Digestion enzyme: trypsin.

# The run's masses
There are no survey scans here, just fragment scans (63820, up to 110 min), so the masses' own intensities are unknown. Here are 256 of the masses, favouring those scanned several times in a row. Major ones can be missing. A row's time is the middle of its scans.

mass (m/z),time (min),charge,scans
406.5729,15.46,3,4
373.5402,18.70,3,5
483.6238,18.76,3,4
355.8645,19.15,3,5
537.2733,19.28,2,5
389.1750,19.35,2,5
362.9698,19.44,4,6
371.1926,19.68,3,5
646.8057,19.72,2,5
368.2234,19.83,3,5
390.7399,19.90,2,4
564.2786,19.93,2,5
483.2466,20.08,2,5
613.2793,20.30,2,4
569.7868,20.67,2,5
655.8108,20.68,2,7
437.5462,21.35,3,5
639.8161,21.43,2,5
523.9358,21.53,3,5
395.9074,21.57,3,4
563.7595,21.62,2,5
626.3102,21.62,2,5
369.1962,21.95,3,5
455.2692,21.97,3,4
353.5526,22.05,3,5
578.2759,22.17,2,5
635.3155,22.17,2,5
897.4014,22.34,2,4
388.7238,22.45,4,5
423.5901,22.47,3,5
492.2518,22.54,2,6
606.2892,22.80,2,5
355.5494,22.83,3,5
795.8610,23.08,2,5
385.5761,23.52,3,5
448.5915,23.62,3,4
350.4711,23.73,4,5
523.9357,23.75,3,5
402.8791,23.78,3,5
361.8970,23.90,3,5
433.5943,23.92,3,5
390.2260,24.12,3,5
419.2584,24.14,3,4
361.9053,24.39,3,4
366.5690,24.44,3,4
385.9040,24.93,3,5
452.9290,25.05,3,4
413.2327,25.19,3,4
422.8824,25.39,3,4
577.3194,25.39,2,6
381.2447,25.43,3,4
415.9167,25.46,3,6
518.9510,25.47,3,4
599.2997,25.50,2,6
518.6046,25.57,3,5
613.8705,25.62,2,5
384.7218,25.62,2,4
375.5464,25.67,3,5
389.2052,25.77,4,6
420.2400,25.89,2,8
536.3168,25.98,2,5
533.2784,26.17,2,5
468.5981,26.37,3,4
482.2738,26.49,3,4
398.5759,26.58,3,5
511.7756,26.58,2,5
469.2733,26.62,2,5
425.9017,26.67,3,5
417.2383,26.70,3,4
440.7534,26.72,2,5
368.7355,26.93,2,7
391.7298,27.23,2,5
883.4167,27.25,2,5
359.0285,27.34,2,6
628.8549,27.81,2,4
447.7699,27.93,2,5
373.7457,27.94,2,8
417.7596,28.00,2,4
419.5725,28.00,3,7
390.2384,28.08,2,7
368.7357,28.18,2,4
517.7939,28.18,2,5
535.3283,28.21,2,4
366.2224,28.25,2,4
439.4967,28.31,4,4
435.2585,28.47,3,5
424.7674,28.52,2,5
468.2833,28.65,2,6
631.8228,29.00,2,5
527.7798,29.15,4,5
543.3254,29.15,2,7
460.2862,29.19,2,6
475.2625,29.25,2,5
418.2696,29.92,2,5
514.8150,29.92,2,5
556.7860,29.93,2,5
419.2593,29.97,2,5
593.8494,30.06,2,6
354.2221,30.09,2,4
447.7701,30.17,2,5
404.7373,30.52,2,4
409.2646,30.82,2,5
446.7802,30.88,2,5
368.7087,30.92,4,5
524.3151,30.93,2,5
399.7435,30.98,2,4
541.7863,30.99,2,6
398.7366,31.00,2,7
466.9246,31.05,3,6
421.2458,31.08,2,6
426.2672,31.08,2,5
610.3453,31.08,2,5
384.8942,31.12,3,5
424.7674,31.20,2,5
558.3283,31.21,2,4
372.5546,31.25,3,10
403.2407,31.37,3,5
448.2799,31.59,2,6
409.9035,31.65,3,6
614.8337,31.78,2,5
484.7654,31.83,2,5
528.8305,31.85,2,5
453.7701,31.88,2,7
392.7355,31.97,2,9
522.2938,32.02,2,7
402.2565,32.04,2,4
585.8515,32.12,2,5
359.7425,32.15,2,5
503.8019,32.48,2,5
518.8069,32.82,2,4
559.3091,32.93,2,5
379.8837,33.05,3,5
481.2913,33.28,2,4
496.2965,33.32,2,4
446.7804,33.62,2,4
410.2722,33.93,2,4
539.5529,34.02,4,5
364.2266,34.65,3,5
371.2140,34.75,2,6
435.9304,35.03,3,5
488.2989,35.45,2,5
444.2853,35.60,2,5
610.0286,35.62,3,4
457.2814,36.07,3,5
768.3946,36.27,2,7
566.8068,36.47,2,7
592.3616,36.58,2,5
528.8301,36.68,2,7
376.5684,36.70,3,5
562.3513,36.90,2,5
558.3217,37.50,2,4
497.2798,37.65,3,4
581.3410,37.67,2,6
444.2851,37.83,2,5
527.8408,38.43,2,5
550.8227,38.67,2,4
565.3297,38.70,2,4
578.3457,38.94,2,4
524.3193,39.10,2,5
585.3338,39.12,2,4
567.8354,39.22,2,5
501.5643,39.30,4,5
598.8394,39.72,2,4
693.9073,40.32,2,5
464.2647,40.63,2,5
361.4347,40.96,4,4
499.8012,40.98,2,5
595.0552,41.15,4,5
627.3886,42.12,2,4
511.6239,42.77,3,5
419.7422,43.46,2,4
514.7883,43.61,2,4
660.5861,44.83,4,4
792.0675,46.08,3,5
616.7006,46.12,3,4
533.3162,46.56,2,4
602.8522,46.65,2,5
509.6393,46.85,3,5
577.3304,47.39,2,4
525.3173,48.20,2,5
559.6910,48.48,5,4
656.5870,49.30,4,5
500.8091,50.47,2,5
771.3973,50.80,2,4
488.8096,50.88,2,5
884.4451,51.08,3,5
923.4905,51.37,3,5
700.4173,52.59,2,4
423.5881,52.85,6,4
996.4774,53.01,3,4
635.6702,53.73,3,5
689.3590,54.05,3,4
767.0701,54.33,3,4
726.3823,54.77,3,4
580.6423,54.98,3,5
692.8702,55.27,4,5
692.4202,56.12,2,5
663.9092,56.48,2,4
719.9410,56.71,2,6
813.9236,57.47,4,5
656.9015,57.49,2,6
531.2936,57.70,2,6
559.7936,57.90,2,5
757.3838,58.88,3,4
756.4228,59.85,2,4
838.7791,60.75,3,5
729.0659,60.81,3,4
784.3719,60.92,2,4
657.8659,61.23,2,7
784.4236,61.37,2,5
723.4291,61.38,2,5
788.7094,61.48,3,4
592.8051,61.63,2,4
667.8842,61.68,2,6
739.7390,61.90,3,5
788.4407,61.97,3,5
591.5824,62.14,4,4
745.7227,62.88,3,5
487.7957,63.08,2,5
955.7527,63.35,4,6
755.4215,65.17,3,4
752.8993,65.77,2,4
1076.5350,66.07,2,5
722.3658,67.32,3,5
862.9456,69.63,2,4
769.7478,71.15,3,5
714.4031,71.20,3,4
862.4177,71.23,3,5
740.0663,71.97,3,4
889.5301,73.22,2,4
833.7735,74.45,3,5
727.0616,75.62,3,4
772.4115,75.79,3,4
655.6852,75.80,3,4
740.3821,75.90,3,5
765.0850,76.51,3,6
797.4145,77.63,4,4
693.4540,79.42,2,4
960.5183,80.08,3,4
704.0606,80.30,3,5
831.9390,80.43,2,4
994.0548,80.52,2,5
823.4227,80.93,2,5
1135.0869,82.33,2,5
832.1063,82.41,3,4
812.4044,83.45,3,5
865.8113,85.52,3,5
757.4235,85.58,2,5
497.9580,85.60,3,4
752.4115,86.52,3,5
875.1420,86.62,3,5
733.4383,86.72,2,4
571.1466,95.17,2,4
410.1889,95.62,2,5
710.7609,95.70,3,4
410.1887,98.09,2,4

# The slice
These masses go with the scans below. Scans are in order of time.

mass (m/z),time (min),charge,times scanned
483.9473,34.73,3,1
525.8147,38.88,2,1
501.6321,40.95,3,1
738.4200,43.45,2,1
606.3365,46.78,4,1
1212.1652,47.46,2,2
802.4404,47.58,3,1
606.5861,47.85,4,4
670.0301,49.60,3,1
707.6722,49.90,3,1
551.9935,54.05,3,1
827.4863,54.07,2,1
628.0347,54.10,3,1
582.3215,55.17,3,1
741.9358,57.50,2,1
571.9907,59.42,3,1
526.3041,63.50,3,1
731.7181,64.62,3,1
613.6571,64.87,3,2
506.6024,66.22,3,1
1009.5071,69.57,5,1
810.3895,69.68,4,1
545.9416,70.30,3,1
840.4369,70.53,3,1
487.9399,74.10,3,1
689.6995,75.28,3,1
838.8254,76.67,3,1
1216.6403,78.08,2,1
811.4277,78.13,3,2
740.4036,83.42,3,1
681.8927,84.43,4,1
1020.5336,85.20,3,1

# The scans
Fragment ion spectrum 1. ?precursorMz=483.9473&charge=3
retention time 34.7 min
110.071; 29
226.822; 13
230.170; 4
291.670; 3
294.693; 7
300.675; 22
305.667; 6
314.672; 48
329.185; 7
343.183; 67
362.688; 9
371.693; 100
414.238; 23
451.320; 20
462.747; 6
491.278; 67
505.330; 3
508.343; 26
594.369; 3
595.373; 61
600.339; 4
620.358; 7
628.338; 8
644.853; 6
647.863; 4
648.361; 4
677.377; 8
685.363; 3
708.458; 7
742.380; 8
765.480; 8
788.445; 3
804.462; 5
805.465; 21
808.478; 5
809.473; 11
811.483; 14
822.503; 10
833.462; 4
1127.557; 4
Peaks accounted for:
y1 451.320
y2 508.343
y3 595.373
y4 708.458
y5 765.480
y6 822.503
b2 491.278
b3 628.338
b3 2+ 314.672
b4 685.363
b4 2+ 343.183
b5 742.380
b5 2+ 371.693
b3-H2O 2+ 305.667
b5-H2O 2+ 362.688
b7-H2O 2+ 462.747
a3 600.339
imm. H 110.071
Best match: [TMTpro]-ADHGGISGK[TMTpro] (0.99)

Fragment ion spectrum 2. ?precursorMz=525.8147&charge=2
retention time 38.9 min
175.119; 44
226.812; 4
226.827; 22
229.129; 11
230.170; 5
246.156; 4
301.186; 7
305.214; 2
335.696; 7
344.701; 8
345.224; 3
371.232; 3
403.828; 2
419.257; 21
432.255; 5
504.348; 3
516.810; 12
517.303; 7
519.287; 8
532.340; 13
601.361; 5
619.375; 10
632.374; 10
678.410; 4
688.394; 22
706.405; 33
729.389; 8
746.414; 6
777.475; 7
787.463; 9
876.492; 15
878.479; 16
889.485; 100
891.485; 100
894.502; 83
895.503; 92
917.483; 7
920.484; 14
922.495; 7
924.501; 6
Peaks accounted for:
y1 175.119
y2 246.156
y3 345.224
y4 432.255
y5 519.287
y6 632.374
b1 419.257
b2 532.340
b3 619.375
b4 706.405
y2-NH3 229.129
b3-H2O 601.361
b4-H2O 688.394
b5-H2O 787.463
a2 504.348
a4 678.410
precursor-H2O 2+ 516.810
precursor-NH3 2+ 517.303
whole tag 305.214
Best match: [TMTpro]-NISSVAR (0.99)

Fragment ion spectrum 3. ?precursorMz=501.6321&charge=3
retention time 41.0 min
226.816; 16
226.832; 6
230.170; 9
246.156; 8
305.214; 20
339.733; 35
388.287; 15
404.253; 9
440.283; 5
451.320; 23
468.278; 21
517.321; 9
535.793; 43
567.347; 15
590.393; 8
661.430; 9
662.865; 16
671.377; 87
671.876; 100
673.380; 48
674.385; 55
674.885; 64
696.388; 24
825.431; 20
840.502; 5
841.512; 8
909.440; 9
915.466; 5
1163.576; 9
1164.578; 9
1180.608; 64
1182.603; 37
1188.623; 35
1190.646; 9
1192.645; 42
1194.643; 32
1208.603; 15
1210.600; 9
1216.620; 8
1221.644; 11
Peaks accounted for:
y1 451.320
y3 2+ 339.733
y4 2+ 404.253
b1 468.278
b2 567.347
b3 696.388
b4 825.431
y2-NH3 590.393
y3-NH3 661.430
a1 440.283
whole tag 305.214
Best match: [TMTpro]-YVEEARK[TMTpro] (0.99)

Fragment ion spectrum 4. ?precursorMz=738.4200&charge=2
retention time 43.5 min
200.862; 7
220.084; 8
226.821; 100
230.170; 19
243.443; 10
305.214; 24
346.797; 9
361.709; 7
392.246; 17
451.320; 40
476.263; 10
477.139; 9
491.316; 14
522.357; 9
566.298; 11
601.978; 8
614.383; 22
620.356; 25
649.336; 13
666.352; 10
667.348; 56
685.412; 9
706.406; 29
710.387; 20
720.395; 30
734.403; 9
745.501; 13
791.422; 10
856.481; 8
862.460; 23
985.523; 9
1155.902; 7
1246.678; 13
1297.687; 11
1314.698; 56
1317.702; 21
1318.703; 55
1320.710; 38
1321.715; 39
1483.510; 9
Peaks accounted for:
y1 451.320
y2 614.383
y3 685.412
y5 856.481
y6 985.523
b1 392.246
b2 491.316
b3 620.356
b4 734.403
b5 791.422
b6 862.460
a4 706.406
whole tag 305.214
Best match: [TMTpro]-SVENGAYK[TMTpro] (0.99)

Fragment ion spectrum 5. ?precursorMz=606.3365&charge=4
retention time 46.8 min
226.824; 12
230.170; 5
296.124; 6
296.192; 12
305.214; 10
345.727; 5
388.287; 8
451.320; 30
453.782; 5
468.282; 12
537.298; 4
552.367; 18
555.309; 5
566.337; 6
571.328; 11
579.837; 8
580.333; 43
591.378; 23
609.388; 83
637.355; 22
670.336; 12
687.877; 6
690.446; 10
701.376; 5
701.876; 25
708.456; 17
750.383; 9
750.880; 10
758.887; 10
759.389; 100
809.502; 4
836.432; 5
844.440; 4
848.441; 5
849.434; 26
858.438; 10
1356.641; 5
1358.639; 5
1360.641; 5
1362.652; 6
Peaks accounted for:
y1 451.320
y2 552.367
y3 609.388
y4 708.456
y5 809.502
y6 2+ 453.782
b1 468.282
b2 555.309
b5 2+ 579.837
b7 2+ 701.376
y3-H2O 591.378
y3-H2O 2+ 296.192
y4-H2O 690.446
y4-H2O 2+ 345.727
b2-H2O 537.298
b5-NH3 2+ 571.328
b8-NH3 2+ 750.383
b10-NH3 2+ 849.434
whole tag 305.214
b8-NH3 2+ isotope 750.880
Best match: [TMTpro]-YSNGK[TMTpro]NEDPTVGTK[TMTpro] (0.90)

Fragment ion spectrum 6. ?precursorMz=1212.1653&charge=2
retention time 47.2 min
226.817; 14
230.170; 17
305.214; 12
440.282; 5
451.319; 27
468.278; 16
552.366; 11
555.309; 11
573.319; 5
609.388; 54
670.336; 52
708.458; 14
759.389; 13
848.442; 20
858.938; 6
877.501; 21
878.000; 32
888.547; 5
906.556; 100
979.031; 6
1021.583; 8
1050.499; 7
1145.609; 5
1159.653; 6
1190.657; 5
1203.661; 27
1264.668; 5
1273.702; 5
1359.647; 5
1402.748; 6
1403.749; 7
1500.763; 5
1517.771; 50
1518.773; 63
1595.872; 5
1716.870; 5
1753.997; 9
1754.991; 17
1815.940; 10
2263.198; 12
Compared with scan 5, this peptide measures about 1.00 Da heavier. Shared peaks include that scan's b1, b2, y1, y2, y3 and y4.
Peaks accounted for:
y1 451.319
y2 552.366
y3 609.388
y4 708.458
y6 906.556
y7 1021.583
y9 1264.668
y11 1753.997
y11 2+ 877.501
b1 468.278
b2 555.309
b3 670.336
b5 1159.653
b6 1273.702
b7 1402.748
b8 1517.771
b8 2+ 759.389
y6-H2O 888.547
a1 440.282
whole tag 305.214
y11 2+ isotope 878.000
b7 isotope 1403.749
b8 isotope 1518.773
y11 isotope 1754.991
Best match: [TMTpro]-YSN[Deamidated]GK[TMTpro]NEDPTVGTK[TMTpro] (0.99)

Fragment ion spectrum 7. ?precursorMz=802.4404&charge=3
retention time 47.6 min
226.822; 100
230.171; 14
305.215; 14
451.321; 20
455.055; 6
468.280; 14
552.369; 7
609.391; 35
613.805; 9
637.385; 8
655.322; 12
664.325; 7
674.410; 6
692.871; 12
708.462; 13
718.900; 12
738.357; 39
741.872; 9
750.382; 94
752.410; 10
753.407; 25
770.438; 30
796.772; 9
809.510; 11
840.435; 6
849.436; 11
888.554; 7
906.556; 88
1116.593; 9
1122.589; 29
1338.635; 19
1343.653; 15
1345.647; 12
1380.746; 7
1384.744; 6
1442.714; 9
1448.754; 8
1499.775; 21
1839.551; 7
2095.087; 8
Peaks accounted for:
y1 451.321
y2 552.369
y3 609.391
y4 708.462
y5 809.510
y6 906.556
b1 468.280
b7 1384.744
b7 2+ 692.871
b8 1499.775
b8 2+ 750.382
b10 2+ 849.436
y6-H2O 888.554
b8-NH3 2+ 741.872
b10-H2O 2+ 840.435
precursor-NH3 3+ 796.772
whole tag 305.215
Best match: [TMTpro]-YSN[Ammonia-loss]GK[TMTpro]NEDPTVGTK[TMTpro] (0.35); alternatively [TMTpro]-YSNGK[TMTpro]N[Ammonia-loss]EDPTVGTK[TMTpro] (0.35)
The site of the modification is ambiguous.

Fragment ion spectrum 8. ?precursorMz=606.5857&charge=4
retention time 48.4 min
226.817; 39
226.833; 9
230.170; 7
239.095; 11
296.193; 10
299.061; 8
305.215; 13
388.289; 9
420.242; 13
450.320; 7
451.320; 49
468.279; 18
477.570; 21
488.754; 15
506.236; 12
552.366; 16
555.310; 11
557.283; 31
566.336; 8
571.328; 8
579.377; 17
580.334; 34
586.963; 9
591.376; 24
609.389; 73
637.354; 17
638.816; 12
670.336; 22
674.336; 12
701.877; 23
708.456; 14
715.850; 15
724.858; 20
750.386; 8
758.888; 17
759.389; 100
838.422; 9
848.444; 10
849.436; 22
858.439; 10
The same neutral mass as scan 6, in a different charge state. The peaks in common include scan 6's b1, b2, b3, b8 2+, y1, y2, y3 and y4.
Peaks accounted for:
y1 451.320
y2 552.366
y3 609.389
y4 708.456
b1 468.279
b2 555.310
b3 670.336
b5 2+ 580.334
b6 2+ 637.354
b7 2+ 701.877
b8 2+ 759.389
b10 2+ 858.439
y3-H2O 591.376
y3-H2O 2+ 296.193
b5-H2O 2+ 571.328
b8-H2O 2+ 750.386
b10-H2O 2+ 849.436
whole tag 305.215
Best match: [TMTpro]-YSN[Deamidated]GK[TMTpro]NEDPTVGTK[TMTpro] (0.98)

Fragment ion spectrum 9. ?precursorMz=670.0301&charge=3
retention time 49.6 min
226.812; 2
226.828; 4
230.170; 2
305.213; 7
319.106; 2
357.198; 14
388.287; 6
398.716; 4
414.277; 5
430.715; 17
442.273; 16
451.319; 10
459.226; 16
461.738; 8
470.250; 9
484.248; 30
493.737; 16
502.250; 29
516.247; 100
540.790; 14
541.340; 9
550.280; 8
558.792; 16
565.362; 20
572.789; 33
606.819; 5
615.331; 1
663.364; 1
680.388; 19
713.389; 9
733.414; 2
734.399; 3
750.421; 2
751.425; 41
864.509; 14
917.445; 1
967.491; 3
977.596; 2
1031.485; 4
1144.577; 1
Peaks accounted for:
y1 451.319
y2 565.362
y3 680.388
y4 751.425
y5 864.509
y6 977.596
b1 442.273
b2 541.340
b4 713.389
b4 2+ 357.198
b5 2+ 430.715
b6 917.445
b6 2+ 459.226
b7 1031.485
b7 2+ 516.247
b8 1144.577
b8 2+ 572.789
y3-NH3 663.364
y4-H2O 733.414
y4-NH3 734.399
b7-CH4SO 967.491
a1 414.277
M[Oxidation]GN internal 319.106
whole tag 305.213
Best match: [TMTpro]-HVGDM[Oxidation]GNLIADNK[TMTpro] (0.99)

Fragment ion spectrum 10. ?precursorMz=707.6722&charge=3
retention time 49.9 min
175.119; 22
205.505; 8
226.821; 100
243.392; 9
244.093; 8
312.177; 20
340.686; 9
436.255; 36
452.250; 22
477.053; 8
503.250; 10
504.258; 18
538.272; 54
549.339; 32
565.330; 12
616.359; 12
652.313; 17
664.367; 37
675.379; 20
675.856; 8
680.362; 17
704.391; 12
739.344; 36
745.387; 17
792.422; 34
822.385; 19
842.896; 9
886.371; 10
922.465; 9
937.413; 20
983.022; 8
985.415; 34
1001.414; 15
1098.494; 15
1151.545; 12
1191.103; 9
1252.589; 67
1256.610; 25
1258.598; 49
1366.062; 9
Peaks accounted for:
y1 175.119
y2 312.177
y4 538.272
y5 652.313
y6 739.344
y7 886.371
y8 1001.414
b1 436.255
b2 549.339
b3 664.367
b4 792.422
y7-CH4SO 822.385
y8-CH4SO 937.413
y10-CH4SO 1151.545
Best match: [TMTpro]-MIDQNTLDM[Oxidation]SNPEHR (0.98)

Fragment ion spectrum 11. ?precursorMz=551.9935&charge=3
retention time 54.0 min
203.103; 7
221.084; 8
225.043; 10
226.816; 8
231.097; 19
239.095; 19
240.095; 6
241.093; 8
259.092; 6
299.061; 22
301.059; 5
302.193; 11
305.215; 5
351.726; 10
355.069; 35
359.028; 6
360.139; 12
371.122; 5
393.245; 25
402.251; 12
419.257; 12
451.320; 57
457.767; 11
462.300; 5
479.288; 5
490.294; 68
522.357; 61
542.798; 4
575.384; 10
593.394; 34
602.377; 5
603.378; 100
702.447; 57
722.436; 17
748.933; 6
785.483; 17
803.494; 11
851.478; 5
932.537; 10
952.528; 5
Peaks accounted for:
y1 451.320
y2 522.357
y3 593.394
y4 722.436
y5 851.478
y6 952.528
b1 419.257
b2 490.294
b3 603.378
b4 702.447
b5 803.494
b6 932.537
b5-H2O 785.483
a2 462.300
a3 575.384
TE-CO internal 203.103
TE internal 231.097
EE internal 259.092
TEE internal 360.139
whole tag 305.215
Best match: [TMTpro]-NALVTEEAAK[TMTpro] (0.99)

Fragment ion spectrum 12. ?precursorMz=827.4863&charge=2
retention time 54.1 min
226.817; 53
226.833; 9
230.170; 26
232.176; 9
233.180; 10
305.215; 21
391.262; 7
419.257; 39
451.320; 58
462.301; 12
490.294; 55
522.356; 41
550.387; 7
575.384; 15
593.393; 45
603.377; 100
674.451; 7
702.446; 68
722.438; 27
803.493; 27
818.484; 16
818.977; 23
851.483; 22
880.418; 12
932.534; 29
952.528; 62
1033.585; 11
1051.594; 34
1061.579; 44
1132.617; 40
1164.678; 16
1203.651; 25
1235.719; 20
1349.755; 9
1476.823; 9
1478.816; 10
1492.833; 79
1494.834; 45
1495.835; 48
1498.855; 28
Same neutral mass as scan 11, at another charge and at about the same time. Shared peaks include that scan's b5, b6, y1, y2, y3, y4, y5 and y6.
Peaks accounted for:
y1 451.320
y2 522.356
y3 593.393
y4 722.438
y5 851.483
y6 952.528
y7 1051.594
y8 1164.678
y9 1235.719
b1 419.257
b2 490.294
b3 603.377
b4 702.446
b5 803.493
b6 932.534
b7 1061.579
b8 1132.617
b9 1203.651
y7-H2O 1033.585
a1 391.262
a2 462.301
a3 575.384
a4 674.451
precursor-H2O 2+ 818.484
precursor-NH3 2+ 818.977
whole tag 305.215
Best match: [TMTpro]-NALVTEEAAK[TMTpro] (0.99)

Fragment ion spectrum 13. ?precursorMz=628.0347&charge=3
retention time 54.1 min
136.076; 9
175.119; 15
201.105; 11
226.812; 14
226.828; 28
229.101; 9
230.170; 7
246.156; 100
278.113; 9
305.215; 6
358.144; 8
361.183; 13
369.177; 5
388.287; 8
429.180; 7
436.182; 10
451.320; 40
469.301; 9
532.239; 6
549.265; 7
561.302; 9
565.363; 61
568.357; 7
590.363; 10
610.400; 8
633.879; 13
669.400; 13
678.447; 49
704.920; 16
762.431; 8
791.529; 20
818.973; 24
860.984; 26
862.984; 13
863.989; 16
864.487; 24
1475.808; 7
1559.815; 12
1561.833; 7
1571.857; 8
Peaks accounted for:
y1 175.119
y2 246.156
y3 361.183
b3 2+ 469.301
b5 2+ 590.363
b6 2+ 633.879
b7 2+ 669.400
b8 2+ 704.920
b10 2+ 818.973
b2-NH3 791.529
whole tag 305.215
Best match: [TMTpro]-K[TMTpro]AELESAALN[Deamidated]AR (0.99)

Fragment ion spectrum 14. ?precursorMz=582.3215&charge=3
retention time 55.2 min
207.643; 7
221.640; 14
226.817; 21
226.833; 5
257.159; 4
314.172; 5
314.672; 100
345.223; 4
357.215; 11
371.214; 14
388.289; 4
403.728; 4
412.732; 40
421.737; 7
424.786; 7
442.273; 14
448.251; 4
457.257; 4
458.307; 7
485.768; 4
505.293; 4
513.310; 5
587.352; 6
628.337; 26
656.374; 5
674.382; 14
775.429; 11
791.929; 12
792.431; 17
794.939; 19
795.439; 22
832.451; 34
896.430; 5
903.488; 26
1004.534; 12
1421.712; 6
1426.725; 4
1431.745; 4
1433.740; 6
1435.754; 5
Peaks accounted for:
y3 345.223
y4 458.307
y5 587.352
y6 674.382
y7 775.429
y8 832.451
y9 903.488
y10 1004.534
b1 442.273
b1 2+ 221.640
b2 513.310
b2 2+ 257.159
b3 628.337
b3 2+ 314.672
b4 2+ 371.214
b5 2+ 421.737
b6 2+ 457.257
b7 2+ 485.768
y6-H2O 656.374
b5-H2O 2+ 412.732
b6-H2O 2+ 448.251
Best match: [TMTpro]-HADLTAGTSELIGR (0.99)

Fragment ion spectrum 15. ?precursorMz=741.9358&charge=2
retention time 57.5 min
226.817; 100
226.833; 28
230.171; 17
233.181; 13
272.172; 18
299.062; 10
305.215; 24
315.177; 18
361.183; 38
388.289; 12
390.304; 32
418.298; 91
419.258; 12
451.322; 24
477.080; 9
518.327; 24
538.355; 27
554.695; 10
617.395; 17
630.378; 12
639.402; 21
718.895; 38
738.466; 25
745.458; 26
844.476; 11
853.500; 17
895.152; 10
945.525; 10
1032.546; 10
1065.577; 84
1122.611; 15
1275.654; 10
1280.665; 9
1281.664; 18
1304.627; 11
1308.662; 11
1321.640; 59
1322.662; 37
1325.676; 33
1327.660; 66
Peaks accounted for:
y1 451.322
y2 538.355
y3 639.402
y4 738.466
y5 853.500
y7 1065.577
b1 418.298
b3 630.378
b5 844.476
b6 945.525
b7 1032.546
a1 390.304
whole tag 305.215
Best match: [TMTpro]-LPDDVTSK[TMTpro] (0.99)

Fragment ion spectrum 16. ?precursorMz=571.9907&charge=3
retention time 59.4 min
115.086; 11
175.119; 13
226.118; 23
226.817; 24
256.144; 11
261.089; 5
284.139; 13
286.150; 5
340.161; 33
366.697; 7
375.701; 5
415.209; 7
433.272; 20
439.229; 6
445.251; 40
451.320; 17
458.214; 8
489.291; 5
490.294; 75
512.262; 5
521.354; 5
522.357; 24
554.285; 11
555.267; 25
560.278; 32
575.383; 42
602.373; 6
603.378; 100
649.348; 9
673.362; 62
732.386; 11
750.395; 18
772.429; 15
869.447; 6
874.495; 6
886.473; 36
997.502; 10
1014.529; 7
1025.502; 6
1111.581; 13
Peaks accounted for:
y1 175.119
y4 445.251
y5 560.278
y6 673.362
y7 772.429
y8 886.473
y9 1014.529
y10 1111.581
b1 433.272
b2 490.294
b3 603.378
y2-NH3 286.150
y8-NH3 869.447
y9-NH3 997.502
a3 575.383
PQ internal 226.118
PQN internal 340.161
PQNV internal 439.229
Best match: [TMTpro]-QGIPQNVIDAAQR (0.99)

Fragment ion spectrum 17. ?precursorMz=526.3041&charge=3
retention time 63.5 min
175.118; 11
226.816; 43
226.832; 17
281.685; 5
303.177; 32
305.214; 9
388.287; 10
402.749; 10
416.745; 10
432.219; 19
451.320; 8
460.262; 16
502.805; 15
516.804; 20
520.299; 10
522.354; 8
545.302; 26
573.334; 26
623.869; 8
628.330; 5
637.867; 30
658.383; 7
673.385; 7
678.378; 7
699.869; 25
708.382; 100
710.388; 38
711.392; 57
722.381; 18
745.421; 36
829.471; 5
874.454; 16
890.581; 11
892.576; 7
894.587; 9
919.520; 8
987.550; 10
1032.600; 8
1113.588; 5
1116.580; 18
Peaks accounted for:
y1 175.118
y3 303.177
y4 432.219
y5 545.302
y6 658.383
y7 745.421
y8 874.454
y9 987.550
y10 1116.580
b4 2+ 416.745
b5 919.520
b5 2+ 460.262
b6 1032.600
b6 2+ 516.804
b8 2+ 637.867
b9 2+ 673.385
b2-NH3 573.334
precursor-H2O 3+ 520.299
whole tag 305.214
Best match: [TMTpro]-REIESIIEAGR (0.99)

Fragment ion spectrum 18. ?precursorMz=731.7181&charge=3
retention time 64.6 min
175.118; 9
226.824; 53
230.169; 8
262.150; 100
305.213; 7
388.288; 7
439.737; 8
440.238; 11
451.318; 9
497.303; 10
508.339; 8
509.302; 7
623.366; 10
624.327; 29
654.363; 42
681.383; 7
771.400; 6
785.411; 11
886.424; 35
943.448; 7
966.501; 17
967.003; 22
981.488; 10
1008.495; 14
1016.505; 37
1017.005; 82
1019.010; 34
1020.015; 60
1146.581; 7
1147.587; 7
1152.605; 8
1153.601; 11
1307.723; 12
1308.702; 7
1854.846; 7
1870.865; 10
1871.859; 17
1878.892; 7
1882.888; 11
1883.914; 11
Peaks accounted for:
y1 175.118
y2 262.150
y6 2+ 497.303
y9 1307.723
y9 2+ 654.363
y11 2+ 785.411
b2 509.302
b3 624.327
b4 771.400
b5 886.424
b6 943.448
b12 2+ 966.501
whole tag 305.213
b12 2+ isotope 967.003
Best match: [TMTpro]-GFDFDGQEALK[TMTpro]DSR (0.99)

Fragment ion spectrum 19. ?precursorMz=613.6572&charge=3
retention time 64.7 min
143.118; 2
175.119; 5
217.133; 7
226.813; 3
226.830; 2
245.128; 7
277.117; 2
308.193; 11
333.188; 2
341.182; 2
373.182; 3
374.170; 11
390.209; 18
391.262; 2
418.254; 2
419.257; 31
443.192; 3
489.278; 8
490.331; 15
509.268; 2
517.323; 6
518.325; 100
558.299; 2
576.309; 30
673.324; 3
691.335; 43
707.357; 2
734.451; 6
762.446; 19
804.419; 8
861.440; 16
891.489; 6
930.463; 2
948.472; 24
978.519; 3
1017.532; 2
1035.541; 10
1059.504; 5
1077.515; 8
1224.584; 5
Peaks accounted for:
y1 175.119
y3 333.188
y4 390.209
y5 489.278
y6 576.309
y7 691.335
y8 804.419
y9 861.440
y10 948.472
y11 1077.515
y12 1224.584
b1 419.257
b2 518.325
b4 762.446
b5 891.489
b6 978.519
b7 1035.541
y4-NH3 373.182
y6-H2O 558.299
y7-H2O 673.324
y10-H2O 930.463
y11-H2O 1059.504
b7-H2O 1017.532
a1 391.262
a2 490.331
a4 734.451
PF-CO internal 217.133
PF internal 245.128
FE internal 277.117
PFE internal 374.170
Best match: [TMTpro]-NVPFESGIDSVGSAR (0.99)

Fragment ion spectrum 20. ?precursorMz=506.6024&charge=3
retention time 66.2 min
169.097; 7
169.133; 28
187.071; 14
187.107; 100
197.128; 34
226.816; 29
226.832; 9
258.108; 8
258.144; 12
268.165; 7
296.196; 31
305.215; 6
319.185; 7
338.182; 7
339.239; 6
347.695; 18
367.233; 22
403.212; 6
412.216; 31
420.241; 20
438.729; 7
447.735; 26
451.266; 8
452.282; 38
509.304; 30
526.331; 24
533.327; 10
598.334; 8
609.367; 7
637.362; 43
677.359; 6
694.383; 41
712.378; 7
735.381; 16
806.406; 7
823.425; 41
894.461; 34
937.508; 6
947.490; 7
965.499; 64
Peaks accounted for:
y2 338.182
y3 451.266
y4 598.334
y5 712.378
b1 420.241
b2 533.327
b4 735.381
whole tag 305.215
Best match: [TMTpro]-DISDANFIYR (0.90)

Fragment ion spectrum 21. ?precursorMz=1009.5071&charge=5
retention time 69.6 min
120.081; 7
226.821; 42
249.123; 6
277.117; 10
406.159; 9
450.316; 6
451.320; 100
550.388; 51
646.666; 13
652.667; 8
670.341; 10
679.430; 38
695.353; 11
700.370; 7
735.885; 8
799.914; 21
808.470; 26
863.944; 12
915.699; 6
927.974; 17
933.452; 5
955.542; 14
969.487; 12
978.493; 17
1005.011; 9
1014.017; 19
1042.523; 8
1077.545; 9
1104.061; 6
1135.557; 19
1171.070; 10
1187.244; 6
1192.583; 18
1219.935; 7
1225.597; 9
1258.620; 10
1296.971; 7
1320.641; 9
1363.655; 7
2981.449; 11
Peaks accounted for:
y1 451.320
y2 550.388
y3 679.430
y4 808.470
y5 955.542
b9 2+ 700.370
b10 2+ 735.885
b11 2+ 799.914
b12 2+ 863.944
b13 2+ 927.974
b14 2+ 978.493
b15 2+ 1014.017
b16 2+ 1042.523
b18 2+ 1135.557
b19 2+ 1171.070
b25 3+ 1077.545
b28 3+ 1192.583
b29 3+ 1225.597
b30 3+ 1258.620
b31 3+ 1296.971
b32 3+ 1320.641
b33 3+ 1363.655
b14-H2O 2+ 969.487
b15-H2O 2+ 1005.011
EF-CO internal 249.123
EF internal 277.117
EFE internal 406.159
imm. F 120.081
Best match: [TMTpro]-LM[Oxidation]EIAQQQHAQQQTAGADASANNAK[TMTpro]DDDVVDAEFEEVK[TMTpro] (0.99)

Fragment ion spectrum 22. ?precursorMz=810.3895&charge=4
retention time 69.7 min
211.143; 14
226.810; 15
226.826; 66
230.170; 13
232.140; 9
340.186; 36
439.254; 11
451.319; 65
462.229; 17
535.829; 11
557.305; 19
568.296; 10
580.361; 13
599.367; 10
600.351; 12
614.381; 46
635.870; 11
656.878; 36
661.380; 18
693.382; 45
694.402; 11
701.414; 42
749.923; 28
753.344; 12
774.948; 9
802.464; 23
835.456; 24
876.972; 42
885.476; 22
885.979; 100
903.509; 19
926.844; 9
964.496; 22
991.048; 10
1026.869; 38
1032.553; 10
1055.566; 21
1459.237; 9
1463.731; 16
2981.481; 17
Peaks accounted for:
y1 451.319
y2 580.361
y3 694.402
b4 661.380
b10 2+ 753.344
Best match: [TMTpro]-DAGIHHM[Oxidation]YEMSTLIDDTM[Oxidation]FNEK[TMTpro] (0.30); alternatively [TMTpro]-DAGIHHMYEM[Oxidation]STLIDDTM[Oxidation]FNEK[TMTpro] (0.30)
The site of the modification is ambiguous.
Apparently also in the isolation window: [TMTpro]-M[Oxidation]SK[TMTpro]VEADLNGTPIEVETTSYK[TMTpro]/4 at m/z 810.94, with y2 614.381, y3 701.414, y4 802.464, y5 903.509, y6 1032.553

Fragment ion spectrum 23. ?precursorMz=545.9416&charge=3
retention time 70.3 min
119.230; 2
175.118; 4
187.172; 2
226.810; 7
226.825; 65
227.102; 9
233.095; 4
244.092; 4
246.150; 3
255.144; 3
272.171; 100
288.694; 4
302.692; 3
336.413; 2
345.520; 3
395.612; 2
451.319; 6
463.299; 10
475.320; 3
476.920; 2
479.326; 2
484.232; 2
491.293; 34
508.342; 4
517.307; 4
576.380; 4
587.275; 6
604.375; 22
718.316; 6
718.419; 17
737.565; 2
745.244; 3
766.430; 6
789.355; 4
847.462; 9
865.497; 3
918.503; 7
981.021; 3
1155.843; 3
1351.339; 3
Peaks accounted for:
y1 175.118
y2 272.171
y5 587.275
y6 718.316
y7 789.355
b1 491.293
b2 604.375
b3 718.419
b4 847.462
b5 918.503
y2-NH3 255.144
a1 463.299
a2 576.380
NE internal 244.092
Best match: [TMTpro]-WINEAMEADPR (0.99)

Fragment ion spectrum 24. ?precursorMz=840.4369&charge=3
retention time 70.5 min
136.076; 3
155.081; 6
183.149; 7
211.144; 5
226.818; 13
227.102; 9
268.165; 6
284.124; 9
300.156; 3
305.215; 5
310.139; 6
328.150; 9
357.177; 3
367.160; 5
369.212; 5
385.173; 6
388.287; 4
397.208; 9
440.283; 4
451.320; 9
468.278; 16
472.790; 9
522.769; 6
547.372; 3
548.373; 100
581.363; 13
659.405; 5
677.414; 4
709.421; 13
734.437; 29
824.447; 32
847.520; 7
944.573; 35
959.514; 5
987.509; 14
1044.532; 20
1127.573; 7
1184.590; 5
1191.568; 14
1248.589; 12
Peaks accounted for:
y1 451.320
y2 548.373
y3 677.414
y4 734.437
y5 847.520
y6 944.573
y6 2+ 472.790
b1 468.278
b2 581.363
b3 709.421
b4 824.447
b5 987.509
b6 1044.532
b7 1191.568
b8 1248.589
y3-H2O 659.405
b7-CH4SO 1127.573
b8-CH4SO 1184.590
a1 440.283
a5 959.514
GP internal 155.081
PL-CO internal 183.149
PL internal 211.144
PE internal 227.102
PLG internal 268.165
GPE internal 284.124
LGE internal 300.156
PET-H2O internal 310.139
PET internal 328.150
LQD internal 357.177
TPLG internal 369.212
GPET internal 385.173
PLGE internal 397.208
imm. Y 136.076
whole tag 305.215
Best match: [TMTpro]-YLQDYGM[Oxidation]GPETPLGEPK[TMTpro] (0.99)

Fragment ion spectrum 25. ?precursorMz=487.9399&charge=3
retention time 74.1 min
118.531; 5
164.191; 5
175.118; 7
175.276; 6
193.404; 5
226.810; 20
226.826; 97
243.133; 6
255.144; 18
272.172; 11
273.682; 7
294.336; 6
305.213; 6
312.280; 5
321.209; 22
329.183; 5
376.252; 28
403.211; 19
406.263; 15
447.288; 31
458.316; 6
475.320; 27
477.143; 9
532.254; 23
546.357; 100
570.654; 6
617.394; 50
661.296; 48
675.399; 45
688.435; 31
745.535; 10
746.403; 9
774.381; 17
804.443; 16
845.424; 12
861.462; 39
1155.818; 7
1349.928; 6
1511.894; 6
Peaks accounted for:
y1 175.118
y2 272.172
y3 403.211
y4 532.254
y5 661.296
y6 774.381
y7 845.424
b1 376.252
b2 475.320
b3 546.357
b4 617.394
b5 688.435
y2-NH3 255.144
LE internal 243.133
whole tag 305.213
Best match: [TMTpro]-AVAAALEQ[Deamidated]MPR (0.99)

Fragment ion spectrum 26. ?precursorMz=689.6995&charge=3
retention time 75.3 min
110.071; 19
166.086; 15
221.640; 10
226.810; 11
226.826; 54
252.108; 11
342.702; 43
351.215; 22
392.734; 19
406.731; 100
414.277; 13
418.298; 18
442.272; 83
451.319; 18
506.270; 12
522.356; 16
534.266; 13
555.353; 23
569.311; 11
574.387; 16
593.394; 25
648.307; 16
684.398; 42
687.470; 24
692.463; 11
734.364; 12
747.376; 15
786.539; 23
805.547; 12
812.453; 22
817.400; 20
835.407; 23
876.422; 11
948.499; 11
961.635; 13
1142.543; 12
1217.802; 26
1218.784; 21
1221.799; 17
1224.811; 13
Peaks accounted for:
y1 166.086
y10 1142.543
b1 442.272
b1 2+ 221.640
b2 555.353
b3 684.398
b3 2+ 342.702
b4 812.453
b4 2+ 406.731
b7 2+ 569.311
a1 414.277
HN internal 252.108
PDLAH internal 534.266
PDLAHN internal 648.307
imm. H 110.071
Best match: [TMTpro]-HLEQLPDLAHNVETF (0.99)

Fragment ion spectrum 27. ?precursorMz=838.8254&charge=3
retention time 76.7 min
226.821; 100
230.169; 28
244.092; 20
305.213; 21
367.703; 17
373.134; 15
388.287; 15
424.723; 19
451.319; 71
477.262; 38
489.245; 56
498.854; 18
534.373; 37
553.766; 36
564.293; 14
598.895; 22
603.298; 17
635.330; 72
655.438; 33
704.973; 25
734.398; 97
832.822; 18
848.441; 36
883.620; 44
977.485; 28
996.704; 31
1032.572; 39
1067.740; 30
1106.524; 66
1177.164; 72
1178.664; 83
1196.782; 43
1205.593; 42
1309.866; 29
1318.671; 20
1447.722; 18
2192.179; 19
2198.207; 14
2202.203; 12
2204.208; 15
Peaks accounted for:
y1 451.319
y2 883.620
y3 996.704
y3 2+ 498.854
y4 1067.740
y4 2+ 534.373
y5 1196.782
y5 2+ 598.895
y6 1309.866
y6 2+ 655.438
y7 2+ 704.973
b2 477.262
b3 564.293
b4 635.330
b5 734.398
b6 848.441
b7 977.485
b8 1106.524
b9 1205.593
b10 1318.671
b11 1447.722
b14 2+ 1032.572
precursor-H2O 3+ 832.822
NE internal 244.092
NEE internal 373.134
whole tag 305.213
Best match: [TMTpro]-GDSAVNEEVIEALK[TMTpro]K[TMTpro] (0.99)

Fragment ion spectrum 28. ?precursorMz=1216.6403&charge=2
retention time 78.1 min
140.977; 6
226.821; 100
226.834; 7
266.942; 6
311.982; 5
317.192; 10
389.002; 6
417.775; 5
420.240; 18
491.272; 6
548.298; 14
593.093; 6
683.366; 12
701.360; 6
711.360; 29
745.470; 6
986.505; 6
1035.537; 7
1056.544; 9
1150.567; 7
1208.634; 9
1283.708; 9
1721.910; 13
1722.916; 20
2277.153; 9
Peaks accounted for:
y3 317.192
y7 701.360
y11 1056.544
y17 1721.910
b1 420.240
b2 548.298
b3 711.360
b6 1035.537
b7 1150.567
a3 683.366
y17 isotope 1722.916
Best match: [TMTpro]-DQYPQVDLIAGNLATPDAAR (0.90)

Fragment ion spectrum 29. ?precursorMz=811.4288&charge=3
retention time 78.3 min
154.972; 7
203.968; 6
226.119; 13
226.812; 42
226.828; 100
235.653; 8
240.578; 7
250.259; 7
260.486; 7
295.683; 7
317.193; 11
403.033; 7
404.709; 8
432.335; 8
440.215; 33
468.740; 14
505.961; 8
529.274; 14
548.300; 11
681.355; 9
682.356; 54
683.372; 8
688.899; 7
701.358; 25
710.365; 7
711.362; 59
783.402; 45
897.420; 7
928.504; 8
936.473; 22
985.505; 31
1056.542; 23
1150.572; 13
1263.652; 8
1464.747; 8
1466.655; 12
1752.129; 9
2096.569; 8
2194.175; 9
The same neutral mass as scan 28, in a different charge state and at about the same time. The peaks in common include that scan's b2, b3, b7, y3, y7 and y11.
Peaks accounted for:
y3 317.193
y5 529.274
y7 701.358
y10 985.505
y11 1056.542
b2 548.300
b3 711.362
b5 936.473
b7 1150.572
b8 1263.652
a3 683.372
PQVD internal 440.215
Best match: [TMTpro]-DQYPQVDLIAGNLATPDAAR (0.99)

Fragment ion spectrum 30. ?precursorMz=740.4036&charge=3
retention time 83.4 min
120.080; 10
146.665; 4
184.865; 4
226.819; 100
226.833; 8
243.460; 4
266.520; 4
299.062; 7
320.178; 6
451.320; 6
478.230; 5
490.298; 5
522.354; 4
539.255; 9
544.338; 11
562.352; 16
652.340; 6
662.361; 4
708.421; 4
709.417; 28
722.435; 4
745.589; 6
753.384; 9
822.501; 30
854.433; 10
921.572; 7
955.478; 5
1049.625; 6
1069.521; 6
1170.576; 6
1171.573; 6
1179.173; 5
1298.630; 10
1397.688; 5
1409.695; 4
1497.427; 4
Peaks accounted for:
y4 539.255
y5 652.340
y6 753.384
y7 854.433
y8 955.478
y9 1069.521
y10 1170.576
y12 1298.630
y13 1397.688
b3 562.352
b4 709.417
b5 822.501
b6 921.572
b8 1049.625
b3-H2O 544.338
LNSY internal 478.230
imm. F 120.080
y10 isotope 1171.573
Best match: [TMTpro]-GISFLVGATNTTTLNSYR (0.99)

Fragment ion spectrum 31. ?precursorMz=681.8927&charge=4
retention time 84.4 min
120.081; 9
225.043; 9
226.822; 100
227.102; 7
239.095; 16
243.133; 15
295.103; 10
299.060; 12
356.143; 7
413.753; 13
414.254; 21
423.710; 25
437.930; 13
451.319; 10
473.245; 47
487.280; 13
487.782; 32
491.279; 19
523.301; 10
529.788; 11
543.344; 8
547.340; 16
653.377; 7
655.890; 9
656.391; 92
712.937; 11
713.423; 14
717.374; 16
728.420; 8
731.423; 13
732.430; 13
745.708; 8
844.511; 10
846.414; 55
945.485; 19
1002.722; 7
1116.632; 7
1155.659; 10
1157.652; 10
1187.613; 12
Peaks accounted for:
y1 451.319
y3 653.377
y4 2+ 543.344
y6 2+ 656.391
y6 3+ 437.930
y7 2+ 712.937
b2 491.279
b4 717.374
b5 846.414
b6 945.485
b8 1187.613
PEE internal 356.143
Best match: [TMTpro]-ADPEEVLELLPEK[TMTpro]SDK[TMTpro] (0.99)

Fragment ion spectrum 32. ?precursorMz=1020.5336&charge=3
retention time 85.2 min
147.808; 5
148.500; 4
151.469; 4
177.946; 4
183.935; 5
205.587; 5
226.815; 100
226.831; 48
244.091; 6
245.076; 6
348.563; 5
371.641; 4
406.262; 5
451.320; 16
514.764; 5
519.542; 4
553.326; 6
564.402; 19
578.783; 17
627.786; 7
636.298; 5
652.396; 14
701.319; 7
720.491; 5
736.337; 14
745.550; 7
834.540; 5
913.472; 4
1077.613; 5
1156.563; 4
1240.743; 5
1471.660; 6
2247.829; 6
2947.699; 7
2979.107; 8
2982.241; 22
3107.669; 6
Peaks accounted for:
y1 451.320
y2 564.402
y4 720.491
y5 834.540
y7 1077.613
b1 406.262
b2 553.326
b3 652.396
b5 913.472
b7 1156.563
b10 1471.660
Best match: [TMTpro]-TFVNM[Oxidation]NEDEAVVEALNENGVLK[TMTpro] (0.99)

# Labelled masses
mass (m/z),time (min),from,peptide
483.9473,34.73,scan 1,[TMTpro]-ADHGGISGK[TMTpro]
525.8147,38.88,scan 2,[TMTpro]-NISSVAR
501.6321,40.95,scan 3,[TMTpro]-YVEEARK[TMTpro]
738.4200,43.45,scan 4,[TMTpro]-SVENGAYK[TMTpro]
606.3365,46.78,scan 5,[TMTpro]-YSNGK[TMTpro]NEDPTVGTK[TMTpro]
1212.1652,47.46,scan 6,[TMTpro]-YSN[Deamidated]GK[TMTpro]NEDPTVGTK[TMTpro]
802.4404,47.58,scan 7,[TMTpro]-YSN[Ammonia-loss]GK[TMTpro]NEDPTVGTK[TMTpro] (only a guess)
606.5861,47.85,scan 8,[TMTpro]-YSN[Deamidated]GK[TMTpro]NEDPTVGTK[TMTpro]
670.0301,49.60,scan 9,[TMTpro]-HVGDM[Oxidation]GNLIADNK[TMTpro]
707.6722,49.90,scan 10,[TMTpro]-MIDQNTLDM[Oxidation]SNPEHR
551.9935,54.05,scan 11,[TMTpro]-NALVTEEAAK[TMTpro]
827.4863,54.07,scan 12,[TMTpro]-NALVTEEAAK[TMTpro]
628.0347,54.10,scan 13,[TMTpro]-K[TMTpro]AELESAALN[Deamidated]AR
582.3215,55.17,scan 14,[TMTpro]-HADLTAGTSELIGR
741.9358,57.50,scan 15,[TMTpro]-LPDDVTSK[TMTpro]
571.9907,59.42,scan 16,[TMTpro]-QGIPQNVIDAAQR
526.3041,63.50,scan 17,[TMTpro]-REIESIIEAGR
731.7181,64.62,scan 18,[TMTpro]-GFDFDGQEALK[TMTpro]DSR
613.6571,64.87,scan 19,[TMTpro]-NVPFESGIDSVGSAR
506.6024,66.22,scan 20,[TMTpro]-DISDANFIYR
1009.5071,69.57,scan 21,[TMTpro]-LM[Oxidation]EIAQQQHAQQQTAGADASANNAK[TMTpro]DDDVVDAEFEEVK[TMTpro]
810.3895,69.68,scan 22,[TMTpro]-DAGIHHM[Oxidation]YEMSTLIDDTM[Oxidation]FNEK[TMTpro] (only a guess)
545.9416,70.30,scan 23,[TMTpro]-WINEAMEADPR
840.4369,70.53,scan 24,[TMTpro]-YLQDYGM[Oxidation]GPETPLGEPK[TMTpro]
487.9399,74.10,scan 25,[TMTpro]-AVAAALEQ[Deamidated]MPR
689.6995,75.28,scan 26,[TMTpro]-HLEQLPDLAHNVETF
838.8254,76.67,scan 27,[TMTpro]-GDSAVNEEVIEALK[TMTpro]K[TMTpro]
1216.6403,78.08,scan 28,[TMTpro]-DQYPQVDLIAGNLATPDAAR
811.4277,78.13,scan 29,[TMTpro]-DQYPQVDLIAGNLATPDAAR
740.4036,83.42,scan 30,[TMTpro]-GISFLVGATNTTTLNSYR
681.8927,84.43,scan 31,[TMTpro]-ADPEEVLELLPEK[TMTpro]SDK[TMTpro]
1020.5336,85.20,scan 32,[TMTpro]-TFVNM[Oxidation]NEDEAVVEALNENGVLK[TMTpro]